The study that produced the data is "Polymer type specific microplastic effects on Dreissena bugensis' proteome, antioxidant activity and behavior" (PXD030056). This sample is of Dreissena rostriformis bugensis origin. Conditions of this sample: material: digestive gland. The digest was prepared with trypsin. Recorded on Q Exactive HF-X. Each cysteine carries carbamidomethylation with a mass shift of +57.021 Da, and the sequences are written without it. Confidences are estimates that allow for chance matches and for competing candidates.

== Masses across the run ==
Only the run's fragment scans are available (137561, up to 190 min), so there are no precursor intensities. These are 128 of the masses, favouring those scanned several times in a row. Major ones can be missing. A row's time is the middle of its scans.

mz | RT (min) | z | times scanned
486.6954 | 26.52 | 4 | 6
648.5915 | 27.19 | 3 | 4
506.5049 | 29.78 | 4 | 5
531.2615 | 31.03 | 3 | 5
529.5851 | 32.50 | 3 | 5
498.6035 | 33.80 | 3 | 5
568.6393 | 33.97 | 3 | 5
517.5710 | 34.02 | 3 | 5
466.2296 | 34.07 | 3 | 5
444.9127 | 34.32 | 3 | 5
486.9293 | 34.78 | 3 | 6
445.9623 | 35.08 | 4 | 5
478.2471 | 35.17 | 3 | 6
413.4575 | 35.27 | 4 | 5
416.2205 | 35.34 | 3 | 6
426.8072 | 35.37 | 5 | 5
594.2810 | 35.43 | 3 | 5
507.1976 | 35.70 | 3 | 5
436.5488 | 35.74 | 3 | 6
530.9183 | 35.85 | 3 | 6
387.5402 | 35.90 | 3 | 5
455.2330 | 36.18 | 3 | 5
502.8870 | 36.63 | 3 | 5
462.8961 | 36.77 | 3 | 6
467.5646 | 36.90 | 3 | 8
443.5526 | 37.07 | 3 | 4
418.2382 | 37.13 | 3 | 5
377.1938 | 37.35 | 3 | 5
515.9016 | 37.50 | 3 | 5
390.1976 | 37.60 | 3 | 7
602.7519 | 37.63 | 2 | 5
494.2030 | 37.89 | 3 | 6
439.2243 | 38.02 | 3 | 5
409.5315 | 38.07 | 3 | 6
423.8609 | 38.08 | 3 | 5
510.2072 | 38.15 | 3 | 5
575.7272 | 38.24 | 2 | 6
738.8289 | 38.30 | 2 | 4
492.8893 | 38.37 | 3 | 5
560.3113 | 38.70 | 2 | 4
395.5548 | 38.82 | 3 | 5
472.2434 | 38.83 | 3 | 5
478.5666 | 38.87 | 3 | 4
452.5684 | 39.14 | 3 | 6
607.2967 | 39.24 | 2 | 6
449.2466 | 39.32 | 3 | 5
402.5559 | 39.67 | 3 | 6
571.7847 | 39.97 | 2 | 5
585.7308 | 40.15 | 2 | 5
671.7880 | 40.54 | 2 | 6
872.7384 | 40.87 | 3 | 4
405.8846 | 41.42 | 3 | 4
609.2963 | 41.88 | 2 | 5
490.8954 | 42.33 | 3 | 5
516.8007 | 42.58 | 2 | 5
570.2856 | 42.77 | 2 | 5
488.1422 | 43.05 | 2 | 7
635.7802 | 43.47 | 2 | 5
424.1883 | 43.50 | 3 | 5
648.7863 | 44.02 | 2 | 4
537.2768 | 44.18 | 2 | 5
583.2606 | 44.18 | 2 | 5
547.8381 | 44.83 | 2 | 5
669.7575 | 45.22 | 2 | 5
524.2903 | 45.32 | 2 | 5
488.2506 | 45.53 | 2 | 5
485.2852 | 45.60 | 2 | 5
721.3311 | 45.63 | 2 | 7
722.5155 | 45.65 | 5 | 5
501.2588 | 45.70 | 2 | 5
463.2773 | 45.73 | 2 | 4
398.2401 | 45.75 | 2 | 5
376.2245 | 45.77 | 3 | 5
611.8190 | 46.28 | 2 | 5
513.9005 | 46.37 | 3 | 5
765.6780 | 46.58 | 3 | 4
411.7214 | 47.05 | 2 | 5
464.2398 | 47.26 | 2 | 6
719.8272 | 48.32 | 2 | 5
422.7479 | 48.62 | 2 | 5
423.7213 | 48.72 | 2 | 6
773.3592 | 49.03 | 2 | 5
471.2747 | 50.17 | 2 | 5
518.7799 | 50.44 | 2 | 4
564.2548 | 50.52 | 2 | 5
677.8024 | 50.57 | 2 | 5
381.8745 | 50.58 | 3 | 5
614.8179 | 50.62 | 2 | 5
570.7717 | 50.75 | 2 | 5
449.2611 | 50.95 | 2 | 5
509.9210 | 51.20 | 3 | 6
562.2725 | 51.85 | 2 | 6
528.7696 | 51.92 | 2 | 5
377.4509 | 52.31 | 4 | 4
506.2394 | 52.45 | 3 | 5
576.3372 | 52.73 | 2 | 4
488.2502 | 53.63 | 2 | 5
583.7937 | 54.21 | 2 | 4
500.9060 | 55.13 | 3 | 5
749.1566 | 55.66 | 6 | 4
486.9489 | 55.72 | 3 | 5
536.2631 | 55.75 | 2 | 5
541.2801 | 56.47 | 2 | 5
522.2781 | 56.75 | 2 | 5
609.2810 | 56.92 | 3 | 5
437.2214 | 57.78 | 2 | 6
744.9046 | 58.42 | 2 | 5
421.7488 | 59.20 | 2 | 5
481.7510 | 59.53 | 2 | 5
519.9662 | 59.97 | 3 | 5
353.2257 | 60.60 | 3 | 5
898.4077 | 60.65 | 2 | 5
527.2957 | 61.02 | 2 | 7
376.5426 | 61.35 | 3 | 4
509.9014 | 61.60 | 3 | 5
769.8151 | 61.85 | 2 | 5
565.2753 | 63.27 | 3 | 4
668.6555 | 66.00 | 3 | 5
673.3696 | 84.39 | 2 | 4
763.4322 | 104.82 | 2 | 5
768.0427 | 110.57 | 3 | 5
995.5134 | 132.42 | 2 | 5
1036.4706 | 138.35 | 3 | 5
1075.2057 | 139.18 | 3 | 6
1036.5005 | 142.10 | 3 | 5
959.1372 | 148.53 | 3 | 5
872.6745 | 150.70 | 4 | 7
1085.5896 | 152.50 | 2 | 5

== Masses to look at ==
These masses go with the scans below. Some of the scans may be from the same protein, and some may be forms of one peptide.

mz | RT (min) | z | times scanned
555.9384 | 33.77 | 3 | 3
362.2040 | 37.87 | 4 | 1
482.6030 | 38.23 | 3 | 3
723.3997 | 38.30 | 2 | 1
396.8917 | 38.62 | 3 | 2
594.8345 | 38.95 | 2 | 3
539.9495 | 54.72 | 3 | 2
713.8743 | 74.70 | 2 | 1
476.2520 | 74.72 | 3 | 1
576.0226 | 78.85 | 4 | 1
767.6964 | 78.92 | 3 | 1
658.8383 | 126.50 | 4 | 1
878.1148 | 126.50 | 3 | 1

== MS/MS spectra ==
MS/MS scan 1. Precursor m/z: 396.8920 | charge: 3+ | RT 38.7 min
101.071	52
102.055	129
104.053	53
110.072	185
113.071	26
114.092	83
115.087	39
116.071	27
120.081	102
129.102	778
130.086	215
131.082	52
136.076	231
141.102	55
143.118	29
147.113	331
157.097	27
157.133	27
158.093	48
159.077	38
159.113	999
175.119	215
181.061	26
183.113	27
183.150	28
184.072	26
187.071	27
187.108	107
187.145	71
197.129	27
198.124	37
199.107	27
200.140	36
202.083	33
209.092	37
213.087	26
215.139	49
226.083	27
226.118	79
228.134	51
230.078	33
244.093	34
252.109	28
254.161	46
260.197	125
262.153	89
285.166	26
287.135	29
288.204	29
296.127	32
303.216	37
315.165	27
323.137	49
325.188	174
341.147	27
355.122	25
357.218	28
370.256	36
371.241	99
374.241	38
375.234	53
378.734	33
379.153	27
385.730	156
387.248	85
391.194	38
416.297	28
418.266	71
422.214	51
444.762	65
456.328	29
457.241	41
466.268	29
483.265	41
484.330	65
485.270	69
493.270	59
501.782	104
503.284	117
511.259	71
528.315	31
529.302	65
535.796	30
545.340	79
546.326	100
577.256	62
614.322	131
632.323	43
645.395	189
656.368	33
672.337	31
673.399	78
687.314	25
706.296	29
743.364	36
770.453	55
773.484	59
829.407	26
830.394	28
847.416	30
Leading candidate: SVNDKVQSAIK
Certainty: almost certain
Source protein: Uncharacterized protein (DPMN_088340, A0A9D4QX75, Dreissena polymorpha)
Peak identities: {"a2": 159.113, "y1-H2O": 129.102, "y1": 147.113, "y1-NH3": 130.086, "y6": 645.395, "y2": 260.197, "b2": 187.108, "y9^2": 501.782, "y5": 546.326, "y7^2": 387.248, "y4": 418.266, "y8^2": 444.762, "y5-NH3": 529.302, "y7": 773.484, "y9-NH3^2": 493.270, "immonium Q": 101.071, "internal-VNDK": 457.241, "y7-NH3^2": 378.734, "y5-H2O": 528.315, "internal-QSA": 287.135, "internal-VQS": 315.165}

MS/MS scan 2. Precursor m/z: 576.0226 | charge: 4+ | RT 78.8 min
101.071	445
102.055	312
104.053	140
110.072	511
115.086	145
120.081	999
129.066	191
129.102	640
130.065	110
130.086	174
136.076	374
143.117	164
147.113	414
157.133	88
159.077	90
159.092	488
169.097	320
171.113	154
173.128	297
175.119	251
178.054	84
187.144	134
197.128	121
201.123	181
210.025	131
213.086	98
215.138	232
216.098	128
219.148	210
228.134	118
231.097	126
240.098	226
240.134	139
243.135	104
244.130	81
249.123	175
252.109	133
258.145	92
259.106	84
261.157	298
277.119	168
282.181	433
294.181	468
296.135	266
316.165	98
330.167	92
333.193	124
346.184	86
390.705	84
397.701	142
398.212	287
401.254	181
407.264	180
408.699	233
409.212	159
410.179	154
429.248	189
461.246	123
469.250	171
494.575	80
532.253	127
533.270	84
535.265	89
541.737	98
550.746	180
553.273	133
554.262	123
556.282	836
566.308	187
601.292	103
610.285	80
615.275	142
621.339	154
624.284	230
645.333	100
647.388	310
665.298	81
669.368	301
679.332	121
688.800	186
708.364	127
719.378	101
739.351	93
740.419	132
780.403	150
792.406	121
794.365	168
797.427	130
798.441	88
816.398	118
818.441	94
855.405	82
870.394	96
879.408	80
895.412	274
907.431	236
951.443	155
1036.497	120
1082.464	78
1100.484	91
Leading candidate: ASHKEWMTEFEQQISAHNK
Certainty: almost certain
Source protein: Uncharacterized protein (DPMN_088340, A0A9D4QX75, Dreissena polymorpha)
Peak identities: {"immonium F": 120.081, "y5": 556.282, "y1-H2O": 129.102, "immonium H": 110.072, "immonium W": 159.092, "immonium Q": 101.071, "y1": 147.113, "immonium E": 102.055, "y6": 669.368, "y2": 261.157, "y3": 398.212, "b3": 296.135, "b10^2": 624.284, "b11^2": 688.800, "b9^2": 550.746, "y1-NH3": 130.086, "y4": 469.250, "internal-SAHN": 410.179, "y7-NH3": 780.403, "b10-H2O^2": 615.275, "immonium M": 104.053, "b5": 553.273, "y7": 797.427, "b9-H2O^2": 541.737, "b7": 870.394, "b6": 739.351, "b9": 1100.484, "b2": 159.077, "b5-H2O": 535.265, "y7-NH3^2": 390.705, "y2-NH3": 244.130, "b9-H2O": 1082.464}

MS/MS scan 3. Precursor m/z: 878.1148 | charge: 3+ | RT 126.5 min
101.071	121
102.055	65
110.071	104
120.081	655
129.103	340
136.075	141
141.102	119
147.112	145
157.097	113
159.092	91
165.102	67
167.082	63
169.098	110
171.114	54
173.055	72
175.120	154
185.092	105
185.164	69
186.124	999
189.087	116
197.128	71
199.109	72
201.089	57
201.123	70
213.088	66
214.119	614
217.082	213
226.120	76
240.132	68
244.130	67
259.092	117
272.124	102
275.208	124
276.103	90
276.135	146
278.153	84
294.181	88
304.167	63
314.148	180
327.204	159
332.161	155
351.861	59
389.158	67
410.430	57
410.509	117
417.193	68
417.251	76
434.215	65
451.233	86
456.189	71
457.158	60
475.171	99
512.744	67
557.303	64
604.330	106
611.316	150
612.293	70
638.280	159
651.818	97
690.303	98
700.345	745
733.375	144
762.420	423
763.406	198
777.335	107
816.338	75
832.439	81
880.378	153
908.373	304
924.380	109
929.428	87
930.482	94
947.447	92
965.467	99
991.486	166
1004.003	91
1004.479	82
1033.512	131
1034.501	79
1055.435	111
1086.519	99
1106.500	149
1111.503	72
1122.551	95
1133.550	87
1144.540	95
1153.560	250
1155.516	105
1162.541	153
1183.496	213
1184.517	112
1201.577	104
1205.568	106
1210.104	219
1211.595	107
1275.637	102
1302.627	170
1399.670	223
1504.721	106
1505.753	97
Leading candidate: NVLSETENKLTQLENSVEAEEKK
Certainty: almost certain
Source protein: Uncharacterized protein (DPMN_088340, A0A9D4QX75, Dreissena polymorpha)
Peak identities: {"a2": 186.124, "b2": 214.119, "y1-H2O": 129.103, "y20^2": 1153.560, "y21^2": 1210.104, "b3": 327.204, "y10": 1162.541, "y1": 147.112, "y6": 733.375, "y9": 1033.512, "y2": 275.208, "immonium Q": 101.071, "y13": 1504.721, "y5": 604.330, "y21-NH3^2": 1201.577, "y11": 1275.637, "y10-H2O": 1144.540, "y16^2": 930.482, "y8-H2O^2": 451.233, "y7": 832.439, "immonium E": 102.055}

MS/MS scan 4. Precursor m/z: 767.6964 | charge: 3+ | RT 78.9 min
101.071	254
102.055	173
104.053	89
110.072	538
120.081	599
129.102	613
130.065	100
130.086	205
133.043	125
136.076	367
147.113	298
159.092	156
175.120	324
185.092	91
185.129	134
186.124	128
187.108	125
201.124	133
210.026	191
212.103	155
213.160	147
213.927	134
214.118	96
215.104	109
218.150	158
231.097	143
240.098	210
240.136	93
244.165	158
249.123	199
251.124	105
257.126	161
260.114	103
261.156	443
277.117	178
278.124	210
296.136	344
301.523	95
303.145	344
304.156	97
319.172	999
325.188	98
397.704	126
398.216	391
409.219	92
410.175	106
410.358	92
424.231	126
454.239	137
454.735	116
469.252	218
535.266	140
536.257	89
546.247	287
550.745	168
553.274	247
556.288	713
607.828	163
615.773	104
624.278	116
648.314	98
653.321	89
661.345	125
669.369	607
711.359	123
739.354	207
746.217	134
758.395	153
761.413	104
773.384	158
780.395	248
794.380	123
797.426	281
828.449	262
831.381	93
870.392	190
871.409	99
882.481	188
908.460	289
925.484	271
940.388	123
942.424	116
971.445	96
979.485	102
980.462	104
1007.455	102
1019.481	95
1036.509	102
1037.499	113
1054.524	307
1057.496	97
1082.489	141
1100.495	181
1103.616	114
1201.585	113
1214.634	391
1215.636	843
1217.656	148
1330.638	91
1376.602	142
The same neutral mass as scan 2, at another charge and at about the same time. The peaks in common include that scan's b10^2, y1, y2, y3, y4, y5, y6 and y7.
Leading candidate: ASHKEWMTEFEQQISAHNK
Certainty: almost certain
Source protein: Uncharacterized protein (DPMN_088340, A0A9D4QX75, Dreissena polymorpha)
Peak identities: {"y5": 556.288, "y1-H2O": 129.102, "y6": 669.369, "immonium F": 120.081, "immonium H": 110.072, "y2": 261.156, "y3": 398.216, "b3": 296.136, "y9": 1054.524, "y1": 147.113, "y8-NH3": 908.460, "y7": 797.426, "y8": 925.484, "immonium Q": 101.071, "y7-NH3": 780.395, "b5": 553.274, "y4": 469.252, "b3-H2O": 278.124, "b6": 739.354, "y1-NH3": 130.086, "internal-EF-CO": 249.123, "b7": 870.392, "b9": 1100.495, "internal-EF": 277.117, "immonium E": 102.055, "b9^2": 550.745, "internal-QQ": 257.126, "immonium W": 159.092, "internal-TE": 231.097, "b11": 1376.602, "b5-H2O": 535.266, "y8-H2O^2": 454.239, "internal-IS": 201.124, "b4": 424.231, "a6": 711.359, "y8-NH3^2": 454.735, "b10^2": 624.278, "y10": 1201.585, "y9-NH3": 1037.499, "b10-NH3^2": 615.773, "y9-H2O": 1036.509, "b8": 971.445, "internal-ISAH": 409.219, "y11": 1330.638, "immonium M": 104.053}

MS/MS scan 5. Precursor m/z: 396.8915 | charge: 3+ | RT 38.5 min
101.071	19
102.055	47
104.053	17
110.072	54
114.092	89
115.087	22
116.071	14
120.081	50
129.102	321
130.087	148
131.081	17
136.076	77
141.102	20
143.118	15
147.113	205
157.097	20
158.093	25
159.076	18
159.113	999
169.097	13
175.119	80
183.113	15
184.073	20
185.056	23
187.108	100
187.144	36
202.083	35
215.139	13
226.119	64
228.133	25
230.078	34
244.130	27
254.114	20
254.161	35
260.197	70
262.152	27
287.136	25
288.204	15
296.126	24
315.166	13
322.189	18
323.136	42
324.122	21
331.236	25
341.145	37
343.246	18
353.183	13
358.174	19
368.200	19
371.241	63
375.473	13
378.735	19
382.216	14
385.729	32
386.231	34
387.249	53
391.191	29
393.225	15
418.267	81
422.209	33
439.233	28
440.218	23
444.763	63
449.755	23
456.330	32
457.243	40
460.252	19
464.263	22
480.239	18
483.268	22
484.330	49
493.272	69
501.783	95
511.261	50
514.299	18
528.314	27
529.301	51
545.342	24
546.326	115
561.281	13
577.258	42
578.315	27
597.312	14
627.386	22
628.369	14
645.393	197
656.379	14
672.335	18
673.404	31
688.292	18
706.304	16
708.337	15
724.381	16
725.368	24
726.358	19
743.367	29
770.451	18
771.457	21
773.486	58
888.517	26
The same precursor as scan 1 and at about the same time. Recurring here: that scan's y2, y4, y5, y6, y7, y7^2, y8^2 and y9^2.
Leading candidate: SVNDKVQSAIK
Certainty: almost certain
Source protein: Uncharacterized protein (DPMN_088340, A0A9D4QX75, Dreissena polymorpha)
Peak identities: {"a2": 159.113, "y1-H2O": 129.102, "y1": 147.113, "y6": 645.393, "y1-NH3": 130.087, "y5": 546.326, "b2": 187.108, "y9^2": 501.783, "y4": 418.267, "y2": 260.197, "y9-NH3^2": 493.272, "y8^2": 444.763, "y7": 773.486, "y7^2": 387.249, "y5-NH3": 529.301, "internal-VNDK": 457.243, "internal-ND-CO": 202.083, "internal-ND": 230.078, "y5-H2O": 528.314, "internal-DK": 244.130, "y8": 888.517, "internal-VQ": 228.133, "y3": 331.236, "internal-QSA": 287.136, "y6-H2O": 627.386, "internal-NDK": 358.174, "y7-NH3^2": 378.735, "immonium Q": 101.071, "internal-SA": 159.076, "internal-SA-CO": 131.081, "y6-NH3": 628.369, "b2-H2O": 169.097, "internal-VQS": 315.166}

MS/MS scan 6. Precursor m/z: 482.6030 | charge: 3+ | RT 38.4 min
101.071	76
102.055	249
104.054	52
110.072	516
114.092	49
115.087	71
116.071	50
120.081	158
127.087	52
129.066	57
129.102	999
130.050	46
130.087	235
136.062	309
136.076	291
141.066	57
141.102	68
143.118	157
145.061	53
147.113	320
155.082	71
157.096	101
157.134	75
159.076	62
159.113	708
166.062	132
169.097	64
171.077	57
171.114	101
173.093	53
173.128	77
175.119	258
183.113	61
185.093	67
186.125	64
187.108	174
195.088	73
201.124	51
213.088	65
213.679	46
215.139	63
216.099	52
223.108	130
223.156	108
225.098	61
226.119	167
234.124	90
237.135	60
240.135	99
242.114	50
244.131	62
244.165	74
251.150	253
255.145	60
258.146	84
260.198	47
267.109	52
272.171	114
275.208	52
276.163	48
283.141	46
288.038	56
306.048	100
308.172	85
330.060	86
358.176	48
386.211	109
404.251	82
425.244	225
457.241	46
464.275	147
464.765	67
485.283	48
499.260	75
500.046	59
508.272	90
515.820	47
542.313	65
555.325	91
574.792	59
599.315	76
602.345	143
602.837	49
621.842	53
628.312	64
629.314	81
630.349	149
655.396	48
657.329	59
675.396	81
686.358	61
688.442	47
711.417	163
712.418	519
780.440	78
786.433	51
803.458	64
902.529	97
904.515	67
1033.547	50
Compared with scan 1, the neutral mass is about 257.13 Da heavier. Recurring here: that scan's b2 and y1. Shifted by that mass, divided by the ion's charge: that scan's y4 to 675.396 (y6 here), y5 to 803.458 (y7 here), y6 to 902.529 (y8 here), y7^2 to 515.820 (y9^2 here), y9^2 to 630.349 (y11^2 here).
Leading candidate: SVNDKVQSAIKEK
Certainty: almost certain
Source protein: Uncharacterized protein (DPMN_088340, A0A9D4QX75, Dreissena polymorpha)
Peak identities: {"y1-H2O": 129.102, "a2": 159.113, "y1": 147.113, "immonium E": 102.055, "y1-NH3": 130.087, "b2": 187.108, "y11^2": 630.349, "b7^2": 386.211, "y8": 902.529, "y2-H2O": 258.146, "y3": 404.251, "y6": 675.396, "immonium Q": 101.071, "b2-H2O": 169.097, "y7": 803.458, "y11-NH3^2": 621.842, "y7-NH3": 786.433, "y9^2": 515.820, "internal-VNDK": 457.241, "b3-H2O": 283.141}

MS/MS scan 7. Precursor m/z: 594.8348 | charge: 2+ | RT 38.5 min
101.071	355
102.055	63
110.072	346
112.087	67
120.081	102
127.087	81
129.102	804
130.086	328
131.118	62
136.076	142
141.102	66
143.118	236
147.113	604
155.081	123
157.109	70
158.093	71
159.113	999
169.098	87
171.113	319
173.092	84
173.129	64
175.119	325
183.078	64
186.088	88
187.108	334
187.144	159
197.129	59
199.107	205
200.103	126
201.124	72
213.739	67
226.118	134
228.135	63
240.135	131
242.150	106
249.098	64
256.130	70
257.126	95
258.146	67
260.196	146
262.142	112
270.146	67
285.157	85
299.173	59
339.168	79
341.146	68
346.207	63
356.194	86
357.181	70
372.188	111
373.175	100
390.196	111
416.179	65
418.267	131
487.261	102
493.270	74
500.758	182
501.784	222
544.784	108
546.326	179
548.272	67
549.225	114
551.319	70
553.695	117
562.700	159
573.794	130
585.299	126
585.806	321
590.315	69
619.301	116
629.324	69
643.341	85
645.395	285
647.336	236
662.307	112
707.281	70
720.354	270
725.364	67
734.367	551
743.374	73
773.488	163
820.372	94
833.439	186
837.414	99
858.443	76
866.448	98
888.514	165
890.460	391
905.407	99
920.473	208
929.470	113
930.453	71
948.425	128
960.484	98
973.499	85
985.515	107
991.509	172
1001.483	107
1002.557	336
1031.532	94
The same neutral mass as scan 1, in a different charge state and at about the same time. Shared peaks include that scan's b2, y1, y2, y4, y5, y6, y7 and y9^2.
Leading candidate: SVNDKVQSAIK
Certainty: almost certain
Source protein: Uncharacterized protein (DPMN_088340, A0A9D4QX75, Dreissena polymorpha)
Peak identities: {"a2": 159.113, "y1-H2O": 129.102, "y1": 147.113, "immonium Q": 101.071, "y9": 1002.557, "b2": 187.108, "y1-NH3": 130.086, "y6": 645.395, "y9^2": 501.784, "y5": 546.326, "y8": 888.514, "y7": 773.488, "y2": 260.196, "y4": 418.267, "b9": 929.470, "b2-H2O": 169.098, "b6": 643.341, "b8": 858.443, "y9-NH3^2": 493.270, "y10^2": 551.319, "b4": 416.179}
Probably co-isolated: VAQGVSGSIQDK (2+), giving b2 171.113, y2 262.142, b3 299.173, b4 356.194, y3 390.196, y5 590.315, y6 647.336, y7 734.367, y8 833.439, y9 890.460

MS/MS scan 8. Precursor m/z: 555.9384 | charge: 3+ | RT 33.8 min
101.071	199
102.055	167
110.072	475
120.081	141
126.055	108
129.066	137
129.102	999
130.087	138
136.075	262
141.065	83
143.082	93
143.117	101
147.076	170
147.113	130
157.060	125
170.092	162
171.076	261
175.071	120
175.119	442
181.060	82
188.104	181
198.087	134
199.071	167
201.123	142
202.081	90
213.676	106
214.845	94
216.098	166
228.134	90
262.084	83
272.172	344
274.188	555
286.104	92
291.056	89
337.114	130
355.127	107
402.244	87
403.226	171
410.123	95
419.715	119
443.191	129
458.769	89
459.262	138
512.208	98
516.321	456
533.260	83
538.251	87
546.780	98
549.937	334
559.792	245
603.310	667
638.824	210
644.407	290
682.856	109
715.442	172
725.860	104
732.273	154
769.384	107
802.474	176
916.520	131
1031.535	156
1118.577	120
Leading candidate: QSSSASSDNSAKLEVR
Certainty: almost certain
Source protein: Uncharacterized protein (DPMN_088340, A0A9D4QX75, Dreissena polymorpha)
Peak identities: {"y11^2": 603.310, "y2": 274.188, "y4": 516.321, "y1": 175.119, "precursor-H2O^3": 549.937, "y5": 644.407, "y10^2": 559.792, "y12^2": 638.824, "a1": 101.071, "a2": 188.104, "y7": 802.474, "y6": 715.442, "y3": 403.226, "internal-SS-CO": 147.076, "immonium E": 102.055, "b2-NH3": 199.071, "b2": 216.098, "y9": 1031.535, "b8-H2O": 732.273, "b2-H2O": 198.087, "y8": 916.520, "b5-H2O": 443.191, "internal-SS-H2O": 157.060, "y10": 1118.577, "internal-SS": 175.071, "y15^2": 769.384, "y14^2": 725.860, "b3-NH3": 286.104, "internal-NS": 202.081, "y8^2": 458.769}

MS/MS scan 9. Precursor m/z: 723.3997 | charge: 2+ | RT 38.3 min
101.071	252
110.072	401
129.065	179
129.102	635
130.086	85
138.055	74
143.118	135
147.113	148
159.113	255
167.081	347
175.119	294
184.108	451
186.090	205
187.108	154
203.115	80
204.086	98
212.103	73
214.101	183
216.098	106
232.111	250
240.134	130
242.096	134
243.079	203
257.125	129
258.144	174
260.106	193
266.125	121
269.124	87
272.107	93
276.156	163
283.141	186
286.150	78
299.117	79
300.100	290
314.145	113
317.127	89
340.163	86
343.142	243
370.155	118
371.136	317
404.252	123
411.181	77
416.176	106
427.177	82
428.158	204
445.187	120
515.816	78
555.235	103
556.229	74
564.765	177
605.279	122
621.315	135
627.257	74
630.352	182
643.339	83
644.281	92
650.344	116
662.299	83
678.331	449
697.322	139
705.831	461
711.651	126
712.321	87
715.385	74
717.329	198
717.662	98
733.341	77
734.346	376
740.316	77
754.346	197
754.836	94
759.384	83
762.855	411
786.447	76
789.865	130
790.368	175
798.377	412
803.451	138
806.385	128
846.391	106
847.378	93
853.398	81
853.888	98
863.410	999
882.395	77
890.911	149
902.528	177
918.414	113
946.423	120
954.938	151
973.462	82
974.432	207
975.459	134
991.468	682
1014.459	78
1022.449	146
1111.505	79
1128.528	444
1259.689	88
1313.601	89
The same neutral mass as scan 6, in a different charge state and at about the same time. Shared peaks include that scan's b2, y1, y3, y7, y8, y9^2 and y11^2.
Leading candidate: SVNDKVQSAIKEK
Certainty: highly likely
Source protein: Uncharacterized protein (DPMN_088340, A0A9D4QX75, Dreissena polymorpha)
Peak identities: {"y1-H2O": 129.102, "a2": 159.113, "immonium Q": 101.071, "b3-H2O": 283.141, "y11^2": 630.352, "y8": 902.528, "y2-H2O": 258.144, "y2": 276.156, "b2": 187.108, "y1": 147.113, "y7": 803.451, "y3": 404.252, "b12^2": 650.344, "b4": 416.176, "y11": 1259.689, "y1-NH3": 130.086, "b6": 643.339, "y9^2": 515.816, "y7-NH3": 786.447}

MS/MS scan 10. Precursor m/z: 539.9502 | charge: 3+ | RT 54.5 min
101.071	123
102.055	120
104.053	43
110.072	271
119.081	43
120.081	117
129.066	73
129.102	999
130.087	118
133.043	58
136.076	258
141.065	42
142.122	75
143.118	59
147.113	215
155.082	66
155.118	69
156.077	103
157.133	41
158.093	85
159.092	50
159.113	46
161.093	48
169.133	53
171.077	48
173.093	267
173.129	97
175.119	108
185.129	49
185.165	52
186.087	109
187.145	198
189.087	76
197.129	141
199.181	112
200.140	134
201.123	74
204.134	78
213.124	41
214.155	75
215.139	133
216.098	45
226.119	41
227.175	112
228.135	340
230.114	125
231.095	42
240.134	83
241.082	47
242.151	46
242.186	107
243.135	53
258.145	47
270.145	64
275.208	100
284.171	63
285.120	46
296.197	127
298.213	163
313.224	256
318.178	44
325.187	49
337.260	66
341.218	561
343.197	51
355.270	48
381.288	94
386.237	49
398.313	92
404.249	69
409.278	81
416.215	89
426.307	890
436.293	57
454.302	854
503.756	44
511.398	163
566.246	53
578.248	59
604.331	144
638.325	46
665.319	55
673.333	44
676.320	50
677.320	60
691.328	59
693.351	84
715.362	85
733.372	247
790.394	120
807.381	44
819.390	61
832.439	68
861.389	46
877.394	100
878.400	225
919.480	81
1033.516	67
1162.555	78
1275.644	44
Against scan 3, the neutral mass is about 1014.49 Da lighter. Recurring here: that scan's y1, y2, y5, y6, y7, y9, y10 and y11.
Leading candidate: LTQLENSVEAEEKK
Certainty: almost certain
Source protein: Uncharacterized protein (DPMN_088340, A0A9D4QX75, Dreissena polymorpha)
Peak identities: {"y1-H2O": 129.102, "y6": 733.372, "y1": 147.113, "a2": 187.145, "y5": 604.331, "b2-H2O": 197.129, "b2": 215.139, "immonium Q": 101.071, "immonium E": 102.055, "y1-NH3": 130.087, "y2": 275.208, "y6-H2O": 715.362, "y12-H2O^2": 693.351, "y8": 919.480, "y10": 1162.555, "y3": 404.249, "y7": 832.439, "y9": 1033.516, "b3": 343.197, "y3-H2O": 386.237, "b3-H2O": 325.187, "y4-H2O^2": 258.145, "y11^2": 638.325, "y11": 1275.644}

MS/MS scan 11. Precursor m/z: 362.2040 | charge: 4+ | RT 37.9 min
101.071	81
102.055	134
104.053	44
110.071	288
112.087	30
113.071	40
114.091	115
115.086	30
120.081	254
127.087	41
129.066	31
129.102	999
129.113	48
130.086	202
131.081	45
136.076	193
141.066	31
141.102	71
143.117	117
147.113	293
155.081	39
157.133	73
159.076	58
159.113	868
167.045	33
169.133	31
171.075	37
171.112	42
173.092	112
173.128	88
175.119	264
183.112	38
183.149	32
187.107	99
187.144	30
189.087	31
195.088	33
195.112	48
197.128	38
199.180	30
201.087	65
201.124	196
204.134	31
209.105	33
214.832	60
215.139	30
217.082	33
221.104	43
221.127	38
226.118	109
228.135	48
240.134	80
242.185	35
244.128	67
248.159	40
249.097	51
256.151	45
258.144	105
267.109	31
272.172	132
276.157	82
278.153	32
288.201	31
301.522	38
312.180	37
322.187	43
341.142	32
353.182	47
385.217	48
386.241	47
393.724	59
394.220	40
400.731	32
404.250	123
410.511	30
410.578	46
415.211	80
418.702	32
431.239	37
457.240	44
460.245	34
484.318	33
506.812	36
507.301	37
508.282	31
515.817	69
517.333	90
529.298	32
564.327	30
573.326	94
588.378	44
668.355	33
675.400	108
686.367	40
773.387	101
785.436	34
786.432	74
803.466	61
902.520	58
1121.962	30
Same neutral mass as scan 6, in a different charge state and at about the same time. The peaks in common include that scan's b2, y1, y3, y6, y7, y8 and y9^2.
Leading candidate: SVNDKVQSAIKEK
Certainty: almost certain
Source protein: Uncharacterized protein (DPMN_088340, A0A9D4QX75, Dreissena polymorpha)
Peak identities: {"y1-H2O": 129.102, "a2": 159.113, "y1": 147.113, "y1-NH3": 130.086, "immonium E": 102.055, "y3": 404.250, "y6": 675.400, "y2-H2O": 258.144, "b2": 187.107, "y10^2": 573.326, "y4": 517.333, "y2": 276.157, "immonium Q": 101.071, "y7-NH3": 786.432, "y9^2": 515.817, "y7": 803.466, "y7-NH3^2": 393.724, "y8": 902.520, "y3-H2O": 386.241, "internal-VNDK": 457.240, "y5": 588.378, "y9-NH3^2": 507.301, "y9-H2O^2": 506.812, "y7-H2O": 785.436, "y10-H2O^2": 564.327}

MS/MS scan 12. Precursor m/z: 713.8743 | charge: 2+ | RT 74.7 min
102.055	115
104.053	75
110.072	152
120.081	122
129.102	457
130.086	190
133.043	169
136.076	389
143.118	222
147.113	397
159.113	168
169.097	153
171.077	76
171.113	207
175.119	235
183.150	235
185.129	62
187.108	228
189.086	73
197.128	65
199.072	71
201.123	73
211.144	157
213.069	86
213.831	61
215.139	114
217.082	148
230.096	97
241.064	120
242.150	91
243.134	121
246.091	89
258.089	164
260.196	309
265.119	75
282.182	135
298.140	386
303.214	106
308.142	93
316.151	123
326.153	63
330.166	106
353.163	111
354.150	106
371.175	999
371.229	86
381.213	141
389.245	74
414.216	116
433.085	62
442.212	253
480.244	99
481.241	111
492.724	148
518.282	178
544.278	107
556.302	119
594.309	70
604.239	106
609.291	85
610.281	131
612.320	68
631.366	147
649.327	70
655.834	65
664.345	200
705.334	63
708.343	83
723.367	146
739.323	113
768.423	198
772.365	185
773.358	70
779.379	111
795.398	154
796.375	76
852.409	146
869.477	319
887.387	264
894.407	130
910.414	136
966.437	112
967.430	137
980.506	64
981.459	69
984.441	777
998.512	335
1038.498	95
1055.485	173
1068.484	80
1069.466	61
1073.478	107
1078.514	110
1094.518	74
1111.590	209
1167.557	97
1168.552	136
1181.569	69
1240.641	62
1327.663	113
Leading candidate: VSELE[+14.0157]SHIEELK
Certainty: about even
Source protein: Uncharacterized protein (DPMN_088340, A0A9D4QX75, Dreissena polymorpha), if the peptide is right
Peak identities: {"y1-H2O": 129.102, "y1": 147.113, "b3-H2O": 298.140, "y8": 998.512, "y2": 260.196, "b2": 187.108, "y9": 1111.590, "y11^2": 664.345, "y6": 768.423, "y1-NH3": 130.086, "y4": 518.282, "a2": 159.113, "b2-H2O": 169.097, "immonium H": 110.072, "y5": 631.366, "b10 13C": 1168.552, "b3": 316.151, "y9^2": 556.302, "immonium E": 102.055, "y11": 1327.663, "internal-LE[+14.0157]SH": 481.241, "internal-SEL": 330.166, "b10": 1167.557, "b9": 1038.498, "y3-H2O": 371.229, "b7": 796.375, "y3": 389.245, "y10-NH3^2": 612.320, "y11-NH3^2": 655.834, "y8-H2O": 980.506, "y10": 1240.641}

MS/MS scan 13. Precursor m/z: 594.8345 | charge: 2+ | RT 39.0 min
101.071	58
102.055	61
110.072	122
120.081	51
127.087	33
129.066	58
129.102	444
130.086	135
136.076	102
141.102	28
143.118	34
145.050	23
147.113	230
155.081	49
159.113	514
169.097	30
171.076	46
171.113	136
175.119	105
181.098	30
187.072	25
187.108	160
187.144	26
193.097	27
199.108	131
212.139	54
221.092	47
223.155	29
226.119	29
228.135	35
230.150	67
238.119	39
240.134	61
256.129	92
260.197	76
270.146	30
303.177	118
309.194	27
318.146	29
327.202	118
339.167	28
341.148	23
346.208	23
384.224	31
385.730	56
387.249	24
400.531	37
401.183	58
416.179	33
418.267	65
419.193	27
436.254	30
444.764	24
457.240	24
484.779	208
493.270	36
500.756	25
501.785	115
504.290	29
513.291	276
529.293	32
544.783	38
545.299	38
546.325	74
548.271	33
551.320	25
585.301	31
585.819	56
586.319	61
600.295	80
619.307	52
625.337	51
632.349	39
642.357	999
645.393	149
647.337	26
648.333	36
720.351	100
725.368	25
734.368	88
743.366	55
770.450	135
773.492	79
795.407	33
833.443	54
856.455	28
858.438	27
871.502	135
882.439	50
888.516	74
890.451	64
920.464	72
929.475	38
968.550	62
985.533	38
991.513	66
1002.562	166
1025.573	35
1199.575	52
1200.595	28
Same neutral mass as scan 1, at another charge and at about the same time. The peaks in common include that scan's y2, y4, y5, y6, y7, y7^2, y8^2 and y9^2.
Leading candidate: SVNDKVQSAIK
Certainty: almost certain
Source protein: Uncharacterized protein (DPMN_088340, A0A9D4QX75, Dreissena polymorpha)
Peak identities: {"a2": 159.113, "y1-H2O": 129.102, "y1": 147.113, "y9": 1002.562, "b2": 187.108, "y6": 645.393, "y1-NH3": 130.086, "y8-NH3": 871.502, "y9^2": 501.785, "y7": 773.492, "y2": 260.197, "y5": 546.325, "y8": 888.516, "y4": 418.267, "precursor-NH3^2": 586.319, "immonium Q": 101.071, "b6-H2O": 625.337, "b9": 929.475, "y9-NH3": 985.533, "y9-NH3^2": 493.270, "b4": 416.179, "y5-NH3": 529.293, "b2-H2O": 169.097, "y8-NH3^2": 436.254, "b8": 858.438, "y10^2": 551.320, "y8^2": 444.764, "y7^2": 387.249, "internal-VNDK": 457.240}

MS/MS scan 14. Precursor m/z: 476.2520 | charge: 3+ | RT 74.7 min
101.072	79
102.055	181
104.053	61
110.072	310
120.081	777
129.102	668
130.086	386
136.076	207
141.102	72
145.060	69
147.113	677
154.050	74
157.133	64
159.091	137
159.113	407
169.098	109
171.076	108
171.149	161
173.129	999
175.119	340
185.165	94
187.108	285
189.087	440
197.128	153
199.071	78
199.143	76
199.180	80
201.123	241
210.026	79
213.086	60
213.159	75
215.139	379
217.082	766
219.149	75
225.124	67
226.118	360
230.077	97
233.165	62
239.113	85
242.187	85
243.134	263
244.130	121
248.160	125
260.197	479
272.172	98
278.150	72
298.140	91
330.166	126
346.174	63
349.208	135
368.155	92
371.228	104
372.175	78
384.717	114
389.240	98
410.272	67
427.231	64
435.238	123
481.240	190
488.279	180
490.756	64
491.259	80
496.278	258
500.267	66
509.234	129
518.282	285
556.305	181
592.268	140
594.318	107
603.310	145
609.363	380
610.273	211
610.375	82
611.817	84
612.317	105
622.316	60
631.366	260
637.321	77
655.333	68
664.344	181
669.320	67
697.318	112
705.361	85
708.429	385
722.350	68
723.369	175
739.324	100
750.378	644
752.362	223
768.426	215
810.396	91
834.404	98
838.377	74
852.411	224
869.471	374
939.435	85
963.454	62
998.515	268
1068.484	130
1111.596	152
Leading candidate: unknown

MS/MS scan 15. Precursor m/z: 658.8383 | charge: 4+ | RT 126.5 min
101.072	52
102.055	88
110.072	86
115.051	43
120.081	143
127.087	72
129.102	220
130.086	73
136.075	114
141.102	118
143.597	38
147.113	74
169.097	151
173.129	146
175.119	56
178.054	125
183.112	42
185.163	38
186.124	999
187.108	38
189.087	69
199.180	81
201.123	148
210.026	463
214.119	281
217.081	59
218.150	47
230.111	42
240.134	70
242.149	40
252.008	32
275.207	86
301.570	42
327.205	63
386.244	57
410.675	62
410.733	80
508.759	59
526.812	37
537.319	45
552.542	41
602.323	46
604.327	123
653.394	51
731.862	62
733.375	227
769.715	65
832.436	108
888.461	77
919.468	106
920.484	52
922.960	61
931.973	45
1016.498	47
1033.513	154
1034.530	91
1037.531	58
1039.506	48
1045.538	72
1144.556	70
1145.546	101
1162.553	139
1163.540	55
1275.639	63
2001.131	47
The same neutral mass as scan 3, at another charge and at about the same time. Recurring here: that scan's y1, y2, y5, y6, y7, y9, y10 and y11.
Leading candidate: NVLSETENKLTQLENSVEAEEKK
Certainty: almost certain
Source protein: Uncharacterized protein (DPMN_088340, A0A9D4QX75, Dreissena polymorpha)
Peak identities: {"a2": 186.124, "b2": 214.119, "y6": 733.375, "y1-H2O": 129.102, "y9": 1033.513, "internal-SV-H2O": 169.097, "internal-LS": 201.123, "internal-LS-CO": 173.129, "y10": 1162.553, "y5": 604.327, "y7": 832.436, "y8": 919.468, "y10-NH3": 1145.546, "immonium E": 102.055, "y2": 275.207, "y1": 147.113, "y1-NH3": 130.086, "y18^2": 1045.538, "y10-H2O": 1144.556, "internal-SE-CO": 189.087, "b3": 327.205, "y11": 1275.639, "internal-SE": 217.081, "y3-H2O": 386.244, "immonium Q": 101.072, "y9-NH3": 1016.498, "internal-LS-H2O": 183.112, "internal-TQ": 230.111, "internal-QL": 242.149, "internal-SV": 187.108}

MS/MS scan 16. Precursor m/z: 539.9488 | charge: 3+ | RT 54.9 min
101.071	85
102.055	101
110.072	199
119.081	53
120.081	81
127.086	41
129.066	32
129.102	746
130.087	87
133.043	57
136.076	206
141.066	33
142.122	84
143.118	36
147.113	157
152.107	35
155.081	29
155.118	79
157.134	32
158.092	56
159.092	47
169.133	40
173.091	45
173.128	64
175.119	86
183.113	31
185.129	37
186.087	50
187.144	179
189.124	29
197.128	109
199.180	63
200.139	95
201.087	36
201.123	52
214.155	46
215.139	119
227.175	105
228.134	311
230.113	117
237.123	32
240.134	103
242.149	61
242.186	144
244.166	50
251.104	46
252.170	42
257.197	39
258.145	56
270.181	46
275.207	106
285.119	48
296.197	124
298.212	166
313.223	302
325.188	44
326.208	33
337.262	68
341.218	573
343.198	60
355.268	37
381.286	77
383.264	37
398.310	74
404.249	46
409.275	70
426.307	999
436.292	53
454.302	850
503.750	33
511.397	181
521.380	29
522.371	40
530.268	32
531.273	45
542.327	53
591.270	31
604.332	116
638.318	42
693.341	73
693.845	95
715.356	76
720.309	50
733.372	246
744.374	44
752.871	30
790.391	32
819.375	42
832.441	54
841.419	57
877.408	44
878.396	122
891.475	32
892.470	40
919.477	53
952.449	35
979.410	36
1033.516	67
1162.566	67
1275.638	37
Same precursor as scan 10 and at about the same time. Shared peaks include scan 10's y5, y6, y7, y8, y9, y10, y11 and y11^2.
Leading candidate: LTQLENSVEAEEKK
Certainty: almost certain
Source protein: Uncharacterized protein (DPMN_088340, A0A9D4QX75, Dreissena polymorpha)
Peak identities: {"y1-H2O": 129.102, "y6": 733.372, "a2": 187.144, "y1": 147.113, "b2": 215.139, "y5": 604.332, "b2-H2O": 197.128, "y2": 275.207, "immonium E": 102.055, "y12-NH3^2": 693.845, "y1-NH3": 130.087, "immonium Q": 101.071, "y6-H2O": 715.356, "y12-H2O^2": 693.341, "y10": 1162.566, "y9": 1033.516, "b3": 343.198, "y4-H2O^2": 258.145, "y7": 832.441, "y8": 919.477, "y3": 404.249, "y13-NH3^2": 744.374, "b3-H2O": 325.188, "y11^2": 638.318, "y2-H2O": 257.197, "y11": 1275.638, "y13^2": 752.871}

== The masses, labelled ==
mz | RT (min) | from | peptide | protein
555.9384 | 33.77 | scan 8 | QSSSASSDNSAKLEVR | Uncharacterized protein (A0A9D4QX75)
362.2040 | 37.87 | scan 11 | SVNDKVQSAIKEK | Uncharacterized protein (A0A9D4QX75)
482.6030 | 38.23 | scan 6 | SVNDKVQSAIKEK | Uncharacterized protein (A0A9D4QX75)
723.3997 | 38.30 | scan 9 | SVNDKVQSAIKEK | Uncharacterized protein (A0A9D4QX75)
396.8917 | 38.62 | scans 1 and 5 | SVNDKVQSAIK | Uncharacterized protein (A0A9D4QX75)
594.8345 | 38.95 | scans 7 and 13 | SVNDKVQSAIK | Uncharacterized protein (A0A9D4QX75)
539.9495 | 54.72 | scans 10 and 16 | LTQLENSVEAEEKK | Uncharacterized protein (A0A9D4QX75)
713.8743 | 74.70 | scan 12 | VSELE[+14.0157]SHIEELK (only a guess) | Uncharacterized protein (A0A9D4QX75), if the peptide is right
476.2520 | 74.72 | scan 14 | unknown | -
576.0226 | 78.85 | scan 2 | ASHKEWMTEFEQQISAHNK | Uncharacterized protein (A0A9D4QX75)
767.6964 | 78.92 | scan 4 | ASHKEWMTEFEQQISAHNK | Uncharacterized protein (A0A9D4QX75)
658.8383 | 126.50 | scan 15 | NVLSETENKLTQLENSVEAEEKK | Uncharacterized protein (A0A9D4QX75)
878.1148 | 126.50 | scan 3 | NVLSETENKLTQLENSVEAEEKK | Uncharacterized protein (A0A9D4QX75)

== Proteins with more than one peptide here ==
- Scans 1, 2, 3, 4, 5, 6, 7, 8, 9, 10, 11, 13, 15 and 16: 6 peptides of Uncharacterized protein (DPMN_088340, A0A9D4QX75, Dreissena polymorpha). These scans cover residues 621-633, 665-683, 687-702 and 750-772 of its 955 residues. Scan 12 may belong here too.